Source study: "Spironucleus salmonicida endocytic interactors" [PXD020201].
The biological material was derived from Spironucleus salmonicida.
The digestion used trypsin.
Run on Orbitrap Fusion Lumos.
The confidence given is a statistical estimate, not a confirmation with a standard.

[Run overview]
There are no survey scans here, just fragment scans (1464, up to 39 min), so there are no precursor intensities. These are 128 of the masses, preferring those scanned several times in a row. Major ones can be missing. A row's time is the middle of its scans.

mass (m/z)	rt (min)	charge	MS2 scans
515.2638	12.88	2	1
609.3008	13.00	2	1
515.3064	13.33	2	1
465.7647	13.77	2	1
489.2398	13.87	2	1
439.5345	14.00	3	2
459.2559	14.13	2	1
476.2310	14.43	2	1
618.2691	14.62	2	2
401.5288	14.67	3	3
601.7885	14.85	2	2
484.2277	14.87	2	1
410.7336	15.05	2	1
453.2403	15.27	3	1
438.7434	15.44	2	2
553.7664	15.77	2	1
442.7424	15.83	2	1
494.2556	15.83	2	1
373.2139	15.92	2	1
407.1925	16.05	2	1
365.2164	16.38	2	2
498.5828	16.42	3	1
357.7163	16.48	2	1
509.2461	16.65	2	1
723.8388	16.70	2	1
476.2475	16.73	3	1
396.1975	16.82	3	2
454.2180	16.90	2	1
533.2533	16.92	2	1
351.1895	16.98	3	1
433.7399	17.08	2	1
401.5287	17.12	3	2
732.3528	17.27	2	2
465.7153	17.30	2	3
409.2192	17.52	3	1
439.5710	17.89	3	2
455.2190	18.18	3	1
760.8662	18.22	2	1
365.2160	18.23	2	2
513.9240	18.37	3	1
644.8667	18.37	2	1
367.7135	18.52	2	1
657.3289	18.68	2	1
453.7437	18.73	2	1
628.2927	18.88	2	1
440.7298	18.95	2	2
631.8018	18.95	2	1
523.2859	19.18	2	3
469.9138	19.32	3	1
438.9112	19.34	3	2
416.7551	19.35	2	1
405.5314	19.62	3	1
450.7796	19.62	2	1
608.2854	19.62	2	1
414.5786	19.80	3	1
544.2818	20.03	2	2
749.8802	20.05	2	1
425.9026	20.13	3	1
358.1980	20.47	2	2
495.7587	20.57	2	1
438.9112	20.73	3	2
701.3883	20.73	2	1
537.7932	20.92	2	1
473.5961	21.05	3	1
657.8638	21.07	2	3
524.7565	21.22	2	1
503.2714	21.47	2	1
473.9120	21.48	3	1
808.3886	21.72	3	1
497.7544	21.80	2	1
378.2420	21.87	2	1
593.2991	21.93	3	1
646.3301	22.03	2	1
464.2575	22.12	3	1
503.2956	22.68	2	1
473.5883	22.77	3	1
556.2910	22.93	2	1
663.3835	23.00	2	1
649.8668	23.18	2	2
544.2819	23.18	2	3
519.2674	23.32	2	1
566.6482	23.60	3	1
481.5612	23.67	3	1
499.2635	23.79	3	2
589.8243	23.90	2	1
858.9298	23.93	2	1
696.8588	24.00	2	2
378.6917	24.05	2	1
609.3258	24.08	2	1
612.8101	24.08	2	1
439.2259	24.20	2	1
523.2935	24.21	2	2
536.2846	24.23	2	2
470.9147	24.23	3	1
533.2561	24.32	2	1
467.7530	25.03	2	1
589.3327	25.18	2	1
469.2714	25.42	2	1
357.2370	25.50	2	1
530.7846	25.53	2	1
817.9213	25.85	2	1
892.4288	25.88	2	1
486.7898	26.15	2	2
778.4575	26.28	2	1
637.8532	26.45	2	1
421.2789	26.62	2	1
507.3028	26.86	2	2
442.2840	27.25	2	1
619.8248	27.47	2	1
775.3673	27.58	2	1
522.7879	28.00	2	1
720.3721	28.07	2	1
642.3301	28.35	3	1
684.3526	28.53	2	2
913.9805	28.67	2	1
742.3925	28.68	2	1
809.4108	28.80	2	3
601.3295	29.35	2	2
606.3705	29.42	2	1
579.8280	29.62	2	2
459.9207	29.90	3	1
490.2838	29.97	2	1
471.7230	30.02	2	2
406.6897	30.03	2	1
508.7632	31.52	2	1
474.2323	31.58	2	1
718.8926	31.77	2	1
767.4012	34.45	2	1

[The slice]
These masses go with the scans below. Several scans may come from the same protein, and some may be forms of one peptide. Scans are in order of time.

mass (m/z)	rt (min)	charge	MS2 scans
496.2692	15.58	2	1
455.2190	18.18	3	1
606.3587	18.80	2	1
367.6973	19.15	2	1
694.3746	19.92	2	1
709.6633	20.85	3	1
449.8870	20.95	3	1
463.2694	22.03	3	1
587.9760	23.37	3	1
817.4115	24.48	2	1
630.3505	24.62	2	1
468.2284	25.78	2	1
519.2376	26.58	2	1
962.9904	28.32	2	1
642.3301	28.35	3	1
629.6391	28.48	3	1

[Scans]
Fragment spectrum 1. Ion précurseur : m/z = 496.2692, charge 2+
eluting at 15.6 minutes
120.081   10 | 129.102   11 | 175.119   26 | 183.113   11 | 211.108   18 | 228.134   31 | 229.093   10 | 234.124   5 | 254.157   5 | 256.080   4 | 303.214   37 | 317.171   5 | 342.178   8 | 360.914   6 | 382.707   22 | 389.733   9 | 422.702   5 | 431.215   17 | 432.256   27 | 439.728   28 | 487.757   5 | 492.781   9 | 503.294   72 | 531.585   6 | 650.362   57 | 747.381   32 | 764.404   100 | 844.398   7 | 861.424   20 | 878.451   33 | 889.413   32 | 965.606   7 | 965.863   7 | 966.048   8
Peak identities: y6+ (764.404); y4+ (503.294); y5+ (650.362); y2+ (303.214); y7+ (878.451); y6-NH3+ (747.381); b2+ (228.134); y7++ (439.728); y3+ (432.256); y1+ (175.119); y6++ (382.707); y7-NH3+ (861.424); b2-NH3+ (211.108); y7-NH3++ (431.215); internal NN (229.093); immonium F (120.081); b3+ (342.178); prec-NH3++ (487.757); y5-NH3++ (317.171)
Possible identities:
#1 LNNFAEKR, probability 0.99
Protein: Adaptor complexes medium subunit family protein (SS50377_15602, V6LJ48)

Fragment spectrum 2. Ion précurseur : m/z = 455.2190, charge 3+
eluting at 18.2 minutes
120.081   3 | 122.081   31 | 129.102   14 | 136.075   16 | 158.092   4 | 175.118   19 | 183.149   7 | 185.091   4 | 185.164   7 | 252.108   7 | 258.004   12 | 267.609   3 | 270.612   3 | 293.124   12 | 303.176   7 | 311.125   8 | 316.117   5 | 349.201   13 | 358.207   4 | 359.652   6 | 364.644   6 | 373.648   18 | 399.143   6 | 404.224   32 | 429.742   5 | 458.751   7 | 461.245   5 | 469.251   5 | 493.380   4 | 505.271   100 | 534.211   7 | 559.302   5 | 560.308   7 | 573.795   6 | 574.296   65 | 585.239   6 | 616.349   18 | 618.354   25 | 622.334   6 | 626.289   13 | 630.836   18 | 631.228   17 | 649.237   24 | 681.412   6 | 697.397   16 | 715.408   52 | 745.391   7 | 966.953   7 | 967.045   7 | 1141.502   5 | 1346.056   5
Peak identities: y4+ (505.271); y6+ (715.408); y3+ (404.224); y5+ (618.354); b6+ (649.237); y1+ (175.118); b7++ (373.648); b6-H2O+ (631.228); immonium Y (136.075); y6-H2O+ (697.397); y6-H2O++ (349.201); y2+ (303.176); b3+ (252.108); b4+ (399.143); b7-H2O++ (364.644); b6-CH4SO+ (585.239); b6-H2O++ (316.117); y6++ (358.207); internal SP (185.091); y1-NH3+ (158.092)
Possible identities:
#1 GGHM[+15.9949]YSPLTTQR, probability 0.99
Protein: Large ribosomal subunit protein uL4 (SS50377_18866, V6LLG6)

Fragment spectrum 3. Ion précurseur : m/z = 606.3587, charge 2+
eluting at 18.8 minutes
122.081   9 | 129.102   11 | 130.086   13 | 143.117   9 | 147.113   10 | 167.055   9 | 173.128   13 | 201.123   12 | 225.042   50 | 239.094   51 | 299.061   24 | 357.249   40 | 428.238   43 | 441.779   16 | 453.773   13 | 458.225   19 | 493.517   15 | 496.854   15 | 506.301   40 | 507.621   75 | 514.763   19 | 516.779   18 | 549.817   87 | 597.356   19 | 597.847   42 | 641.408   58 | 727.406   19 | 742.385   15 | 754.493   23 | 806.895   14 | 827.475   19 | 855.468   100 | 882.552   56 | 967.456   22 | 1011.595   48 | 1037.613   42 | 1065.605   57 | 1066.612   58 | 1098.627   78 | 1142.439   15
Peak identities: b7+ (855.468); y9++ (549.817); y9+ (1098.627); b9+ 13C (1066.612); y5+ (641.408); b9+ (1065.605); y7+ (882.552); y8+ (1011.595); b7++ (428.238); a9+ (1037.613); prec-NH3++ (597.847); y8++ (506.301); y3+ (357.249); y6+ (754.493); b4+ (458.225); b6+ (727.406); a7+ (827.475); prec-H2O++ (597.356); y7++ (441.779); a2+ (173.128); y1-NH3+ (130.086); b2+ (201.123); y1-H2O+ (129.102); y1+ (147.113)
Possible identities:
#1 ISEQIRQPLK, probability 0.99
Protein: Adaptor complexes medium subunit family protein (SS50377_15602, V6LJ48)

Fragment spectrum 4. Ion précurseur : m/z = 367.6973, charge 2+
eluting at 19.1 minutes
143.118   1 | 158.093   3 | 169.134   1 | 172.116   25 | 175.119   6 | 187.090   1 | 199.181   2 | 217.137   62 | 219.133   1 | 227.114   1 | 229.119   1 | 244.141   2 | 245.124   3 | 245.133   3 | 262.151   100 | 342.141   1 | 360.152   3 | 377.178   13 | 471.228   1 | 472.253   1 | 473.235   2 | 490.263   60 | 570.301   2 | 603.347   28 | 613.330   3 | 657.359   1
Peak identities: no assignments
Possible identities: no confident match

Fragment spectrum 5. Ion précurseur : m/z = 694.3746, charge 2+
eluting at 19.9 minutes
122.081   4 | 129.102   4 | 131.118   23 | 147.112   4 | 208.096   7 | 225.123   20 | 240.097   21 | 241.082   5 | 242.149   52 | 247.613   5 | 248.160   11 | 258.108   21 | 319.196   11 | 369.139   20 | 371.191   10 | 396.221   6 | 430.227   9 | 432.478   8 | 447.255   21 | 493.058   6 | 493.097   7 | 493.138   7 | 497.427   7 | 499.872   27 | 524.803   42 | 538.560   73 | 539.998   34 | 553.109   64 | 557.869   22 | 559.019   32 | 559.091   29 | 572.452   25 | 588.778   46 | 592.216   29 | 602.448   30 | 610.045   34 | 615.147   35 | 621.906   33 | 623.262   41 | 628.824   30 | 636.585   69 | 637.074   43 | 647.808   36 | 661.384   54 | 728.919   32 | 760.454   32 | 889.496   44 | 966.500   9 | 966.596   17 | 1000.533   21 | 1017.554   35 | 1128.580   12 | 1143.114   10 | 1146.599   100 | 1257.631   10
Peak identities: y10+ (1146.599); y6+ (661.384); b2+ (242.149); y8+ (889.496); y9+ (1017.554); y7+ (760.454); y11-H2O++ (628.824); y9-NH3+ (1000.533); y4+ (447.255); b2-NH3+ (225.123); y10-H2O+ (1128.580); y2+ (248.160); y3+ (319.196); y11-NH3+ (1257.631); b3+ (371.191); y4-NH3+ (430.227); y1-H2O+ (129.102); y1+ (147.112)
Possible identities:
#1 IQEQEVTIQATK, probability 0.99
Protein: Adaptor complexes medium subunit family protein (SS50377_15602, V6LJ48)

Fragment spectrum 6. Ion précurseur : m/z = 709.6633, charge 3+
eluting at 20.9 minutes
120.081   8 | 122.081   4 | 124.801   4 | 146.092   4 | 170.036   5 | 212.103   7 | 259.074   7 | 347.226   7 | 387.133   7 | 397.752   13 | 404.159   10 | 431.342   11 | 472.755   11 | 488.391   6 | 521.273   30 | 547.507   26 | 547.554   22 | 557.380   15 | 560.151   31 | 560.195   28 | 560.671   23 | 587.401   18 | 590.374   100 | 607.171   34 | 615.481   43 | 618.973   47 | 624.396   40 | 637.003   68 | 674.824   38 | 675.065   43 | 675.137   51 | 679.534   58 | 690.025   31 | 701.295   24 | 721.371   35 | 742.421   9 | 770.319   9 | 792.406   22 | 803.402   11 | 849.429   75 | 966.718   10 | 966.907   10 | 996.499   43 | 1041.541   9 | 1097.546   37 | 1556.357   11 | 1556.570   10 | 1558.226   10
Peak identities: y9+ (849.429); y10+ (996.499); y11+ (1097.546); y7+ (721.371); y8+ (792.406); b3+ (404.159); b6-H2O+ (770.319); immonium F (120.081); b2-NH3+ (259.074); b2-CH4SO+ (212.103); y3+ (347.226); b3-NH3+ (387.133)
Possible identities:
#1 QM[+15.9949]QQQQNQTFGASASELSK, probability 0.90
Protein: Adaptor complexes medium subunit family protein (SS50377_15602, V6LJ48)

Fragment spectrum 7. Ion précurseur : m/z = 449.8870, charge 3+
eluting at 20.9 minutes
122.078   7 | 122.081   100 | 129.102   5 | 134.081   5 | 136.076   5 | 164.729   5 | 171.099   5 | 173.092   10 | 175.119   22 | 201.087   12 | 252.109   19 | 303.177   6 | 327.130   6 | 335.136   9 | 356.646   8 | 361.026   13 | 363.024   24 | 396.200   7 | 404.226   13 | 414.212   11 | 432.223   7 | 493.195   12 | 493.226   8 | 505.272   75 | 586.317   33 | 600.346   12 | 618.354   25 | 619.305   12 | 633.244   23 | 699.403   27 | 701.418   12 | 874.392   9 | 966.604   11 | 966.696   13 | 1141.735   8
Against scan 2, this peptide measures about 16.00 Da lighter. Shared peaks include that scan's b3+, y1+, y2+, y3+, y4+ and y5+. Shifted by that mass: that scan's b6+ to 633.244.
Peak identities: y4+ (505.272); y5+ (618.354); b6+ (633.244); y1+ (175.119); b3+ (252.109); y3+ (404.226); y5-H2O+ (600.346); b7-H2O++ (356.646); y2+ (303.177); immonium Y (136.076)
Possible identities:
#1 GGHMYSPLTTQR, probability 0.99
Protein: Large ribosomal subunit protein uL4 (SS50377_18866, V6LLG6)

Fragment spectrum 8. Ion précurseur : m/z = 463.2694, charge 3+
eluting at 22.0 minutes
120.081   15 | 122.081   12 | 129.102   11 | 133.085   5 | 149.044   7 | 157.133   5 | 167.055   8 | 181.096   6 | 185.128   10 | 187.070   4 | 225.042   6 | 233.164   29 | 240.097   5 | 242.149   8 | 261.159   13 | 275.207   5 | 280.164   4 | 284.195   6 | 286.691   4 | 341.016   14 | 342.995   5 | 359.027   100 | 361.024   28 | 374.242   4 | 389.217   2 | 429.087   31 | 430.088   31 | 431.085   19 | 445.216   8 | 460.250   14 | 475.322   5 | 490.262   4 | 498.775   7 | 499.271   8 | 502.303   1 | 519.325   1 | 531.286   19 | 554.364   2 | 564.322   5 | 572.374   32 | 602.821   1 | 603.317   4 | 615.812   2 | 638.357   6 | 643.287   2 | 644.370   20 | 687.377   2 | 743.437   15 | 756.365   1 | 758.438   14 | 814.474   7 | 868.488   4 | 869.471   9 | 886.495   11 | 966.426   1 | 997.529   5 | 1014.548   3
Peak identities: y5+ (572.374); a2+ (233.164); immonium F (120.081); y7+ (758.438); b2+ (261.159); y1-H2O+ (129.102); y8+ (886.495); y8-NH3+ (869.471); y9-NH3++ (499.271); y9-H2O++ (498.775); y2+ (275.207); y10++ (564.322); y9-NH3+ (997.529); y4+ (475.322); y5++ (286.691); b3+ (374.242); y8-H2O+ (868.488); y9+ (1014.548); y5-H2O+ (554.364); internal FIQ (389.217); b6+ (687.377); b4+ (502.303)
Possible identities:
#1 LFIQQGEPTVKK, probability 0.99
Protein: Adaptor complexes medium subunit family protein (SS50377_15602, V6LJ48)

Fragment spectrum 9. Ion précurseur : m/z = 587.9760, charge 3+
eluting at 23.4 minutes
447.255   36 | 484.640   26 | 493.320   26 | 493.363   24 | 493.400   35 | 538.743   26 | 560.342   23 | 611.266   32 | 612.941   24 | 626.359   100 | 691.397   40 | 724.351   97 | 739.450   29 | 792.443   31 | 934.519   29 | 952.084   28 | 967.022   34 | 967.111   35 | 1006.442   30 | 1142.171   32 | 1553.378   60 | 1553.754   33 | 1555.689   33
Peak identities: b6+ (626.359); y6+ (724.351); y5+ (611.266); y9-NH3+ (1006.442); b7+ (739.450)
Possible identities:
#1 KLQQAGINNAIDDYAK, probability 0.90
Protein: Glycogen [starch] synthase (SS50377_12697, V6LU30)

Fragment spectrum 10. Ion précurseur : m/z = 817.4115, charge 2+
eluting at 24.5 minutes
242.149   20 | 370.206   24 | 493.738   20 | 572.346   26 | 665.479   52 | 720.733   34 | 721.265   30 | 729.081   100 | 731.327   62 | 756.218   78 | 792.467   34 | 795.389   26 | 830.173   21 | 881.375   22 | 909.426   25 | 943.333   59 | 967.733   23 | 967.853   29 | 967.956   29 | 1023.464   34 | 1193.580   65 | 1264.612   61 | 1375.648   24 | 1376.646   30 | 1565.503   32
Peak identities: y11+ (1193.580); y12+ (1264.612); y9+ (1023.464); y13-NH3+ 13C (1376.646); y7+ (795.389); y8+ (909.426); y13-NH3+ (1375.648); b3+ (370.206); b2+ (242.149)
Possible identities:
#1 LQQAGINNAIDDYAK, probability 0.90
Protein: Glycogen [starch] synthase (SS50377_12697, V6LU30)

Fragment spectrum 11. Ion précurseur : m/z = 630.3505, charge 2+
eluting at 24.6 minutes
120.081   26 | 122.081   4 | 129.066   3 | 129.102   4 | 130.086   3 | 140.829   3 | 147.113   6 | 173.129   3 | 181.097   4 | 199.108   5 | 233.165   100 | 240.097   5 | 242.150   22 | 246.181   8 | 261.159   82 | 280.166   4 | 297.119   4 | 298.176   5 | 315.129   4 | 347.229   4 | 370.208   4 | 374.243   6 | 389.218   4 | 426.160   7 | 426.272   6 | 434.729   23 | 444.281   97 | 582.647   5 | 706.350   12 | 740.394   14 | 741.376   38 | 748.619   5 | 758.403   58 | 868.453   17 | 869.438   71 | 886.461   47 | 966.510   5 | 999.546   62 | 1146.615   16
Relative to scan 8, this peptide measures about 128.10 Da lighter. The peaks in common include that scan's b2+ and b3+. Shifted by that mass: that scan's y4+ to 347.229 (y3+ here), y5+ to 444.281 (y4+ here), y8+ to 758.403 (y7+ here), y9+ to 886.461 (y8+ here).
Peak identities: a2+ (233.165); y4+ (444.281); b2+ (261.159); y8-NH3+ (869.438); y9+ (999.546); y7+ (758.403); y8+ (886.461); y7-NH3+ (741.376); immonium F (120.081); y8-H2O++ (434.729); internal IQ (242.150); y8-H2O+ (868.453); y10+ (1146.615); y7-H2O+ (740.394); y2+ (246.181); y4-H2O+ (426.272); y1+ (147.113); b3+ (374.243); internal PTV (298.176); internal PT (199.108); y3+ (347.229); internal FIQ (389.218); internal IQQ (370.208); internal QGE-H2O (297.119); internal QGE (315.129); internal PT-H2O (181.097); y1-H2O+ (129.102); internal PTV-H2O (280.166); y1-NH3+ (130.086)
Possible identities:
#1 LFIQQGEPTVK, probability 0.99
Protein: Adaptor complexes medium subunit family protein (SS50377_15602, V6LJ48)

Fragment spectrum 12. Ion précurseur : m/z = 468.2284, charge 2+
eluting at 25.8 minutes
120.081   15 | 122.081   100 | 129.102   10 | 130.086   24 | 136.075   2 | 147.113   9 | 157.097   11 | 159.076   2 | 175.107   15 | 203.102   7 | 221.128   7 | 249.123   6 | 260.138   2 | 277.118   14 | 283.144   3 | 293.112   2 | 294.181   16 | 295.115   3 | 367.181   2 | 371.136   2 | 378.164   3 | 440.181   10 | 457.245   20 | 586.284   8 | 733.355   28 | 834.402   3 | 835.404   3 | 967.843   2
Peak identities: y5+ (733.355); y1-NH3+ (130.086); y3+ (457.245); y2+ (294.181); immonium F (120.081); a2+ (175.107); internal FE (277.118); internal FEY (440.181); y1-H2O+ (129.102); y1+ (147.113); y4+ (586.284); internal TF-CO (221.128); b2+ (203.102); internal TF (249.123); internal TFE (378.164); y6+ (834.402); immonium Y (136.075); internal EY (293.112); y5++ (367.181)
Possible identities:
#1 TTFEYFK, probability 0.99
Protein: Uncharacterized protein (SS50377_18540, V6LDC3)

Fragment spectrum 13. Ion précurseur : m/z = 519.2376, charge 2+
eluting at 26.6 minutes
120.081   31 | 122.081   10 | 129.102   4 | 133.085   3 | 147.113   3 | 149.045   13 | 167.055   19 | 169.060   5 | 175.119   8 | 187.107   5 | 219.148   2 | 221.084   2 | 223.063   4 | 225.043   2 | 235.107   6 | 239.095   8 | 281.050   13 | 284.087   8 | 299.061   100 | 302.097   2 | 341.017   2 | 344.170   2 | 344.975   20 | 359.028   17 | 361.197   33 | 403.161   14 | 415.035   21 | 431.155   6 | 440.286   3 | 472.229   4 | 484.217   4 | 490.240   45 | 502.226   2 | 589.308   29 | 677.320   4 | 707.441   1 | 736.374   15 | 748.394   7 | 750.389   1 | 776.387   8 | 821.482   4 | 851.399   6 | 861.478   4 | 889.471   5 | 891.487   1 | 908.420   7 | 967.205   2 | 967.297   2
Peak identities: y3+ (490.240); y2+ (361.197); immonium F (120.081); y4+ (589.308); y5+ (736.374); b3-H2O+ (284.087); y1+ (175.119); y7+ (908.420); y6+ (851.399); b4-H2O+ (431.155); b2-H2O+ (169.060); y3-H2O+ (472.229); y2-NH3+ (344.170); b3+ (302.097)
Possible identities:
#1 EGDFVEWR, probability 0.99
Protein: Adaptor complexes medium subunit family protein (SS50377_15602, V6LJ48)

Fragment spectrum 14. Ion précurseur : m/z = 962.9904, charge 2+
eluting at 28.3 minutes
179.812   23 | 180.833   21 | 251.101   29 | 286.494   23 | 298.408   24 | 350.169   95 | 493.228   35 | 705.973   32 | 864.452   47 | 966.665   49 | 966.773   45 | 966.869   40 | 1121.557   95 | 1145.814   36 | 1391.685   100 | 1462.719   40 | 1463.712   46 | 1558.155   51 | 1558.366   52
Peak identities: y13+ (1391.685); b3+ (350.169); y10+ (1121.557); y8+ (864.452); y14+ 13C (1463.712); y14+ (1462.719); b2+ (251.101)
Possible identities:
#1 SYVLAGNVQEPVFTTGSR, probability 0.90
Protein: Adaptor complexes medium subunit family protein (SS50377_15602, V6LJ48)

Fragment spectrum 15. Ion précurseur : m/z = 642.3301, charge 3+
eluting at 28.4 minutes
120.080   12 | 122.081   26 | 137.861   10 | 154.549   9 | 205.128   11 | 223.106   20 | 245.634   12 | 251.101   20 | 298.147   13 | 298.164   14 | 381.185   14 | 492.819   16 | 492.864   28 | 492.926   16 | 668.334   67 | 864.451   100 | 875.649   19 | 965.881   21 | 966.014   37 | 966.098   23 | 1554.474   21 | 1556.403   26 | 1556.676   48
Peak identities: y8+ (864.451); y6+ (668.334); b2+ (251.101); a2+ (223.106); immonium F (120.080)
Possible identities:
#1 SYVLAGNVQEPVFTTGSR, probability 0.60
#2 something unlisted, probability 0.40
Protein: Adaptor complexes medium subunit family protein (SS50377_15602, V6LJ48), if the peptide is right

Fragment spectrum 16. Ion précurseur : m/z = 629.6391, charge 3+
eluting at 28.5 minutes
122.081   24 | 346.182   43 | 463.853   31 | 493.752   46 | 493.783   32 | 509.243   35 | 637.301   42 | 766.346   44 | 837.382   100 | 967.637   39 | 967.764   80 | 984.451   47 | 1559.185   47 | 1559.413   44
Peak identities: y7+ (837.382); y8+ (984.451); y6+ (766.346); y3+ (346.182); y5+ (637.301); y4+ (509.243)
Possible identities:
#1 QTVFTPTQFAEQYGNR, probability 0.90
Protein: HD domain-containing protein (SS50377_14340, V6LY94)

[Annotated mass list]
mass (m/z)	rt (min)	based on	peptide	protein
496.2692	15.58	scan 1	LNNFAEKR	Adaptor complexes medium subunit family protein (V6LJ48)
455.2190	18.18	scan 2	GGHM[+15.9949]YSPLTTQR	Large ribosomal subunit protein uL4 (V6LLG6)
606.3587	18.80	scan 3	ISEQIRQPLK	Adaptor complexes medium subunit family protein (V6LJ48)
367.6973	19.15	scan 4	unassigned	-
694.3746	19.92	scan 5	IQEQEVTIQATK	Adaptor complexes medium subunit family protein (V6LJ48)
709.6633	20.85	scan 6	QM[+15.9949]QQQQNQTFGASASELSK	Adaptor complexes medium subunit family protein (V6LJ48)
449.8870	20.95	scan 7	GGHMYSPLTTQR	Large ribosomal subunit protein uL4 (V6LLG6)
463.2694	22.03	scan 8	LFIQQGEPTVKK	Adaptor complexes medium subunit family protein (V6LJ48)
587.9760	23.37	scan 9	KLQQAGINNAIDDYAK	Glycogen [starch] synthase (V6LU30)
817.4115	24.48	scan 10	LQQAGINNAIDDYAK	Glycogen [starch] synthase (V6LU30)
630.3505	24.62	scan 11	LFIQQGEPTVK	Adaptor complexes medium subunit family protein (V6LJ48)
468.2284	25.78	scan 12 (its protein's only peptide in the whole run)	TTFEYFK	Uncharacterized protein (V6LDC3) (rests on one peptide)
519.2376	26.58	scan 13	EGDFVEWR	Adaptor complexes medium subunit family protein (V6LJ48)
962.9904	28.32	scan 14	SYVLAGNVQEPVFTTGSR	Adaptor complexes medium subunit family protein (V6LJ48)
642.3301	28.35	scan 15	SYVLAGNVQEPVFTTGSR (uncertain)	Adaptor complexes medium subunit family protein (V6LJ48), if the peptide is right
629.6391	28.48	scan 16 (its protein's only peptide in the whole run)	QTVFTPTQFAEQYGNR	HD domain-containing protein (V6LY94) (rests on one peptide)

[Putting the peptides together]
- Scans 1, 3, 5, 6, 8, 11, 13 and 14: 8 peptides of Adaptor complexes medium subunit family protein (SS50377_15602, V6LJ48). These scans cover residues 35-52, 132-155, 218-236, 261-268, 286-295 and 351-358 of its 441 residues. Scan 15 may belong here too.
- Scans 9 and 10: 2 peptides of Glycogen [starch] synthase (SS50377_12697, V6LU30). These scans cover residues 458-473 of its 655 residues.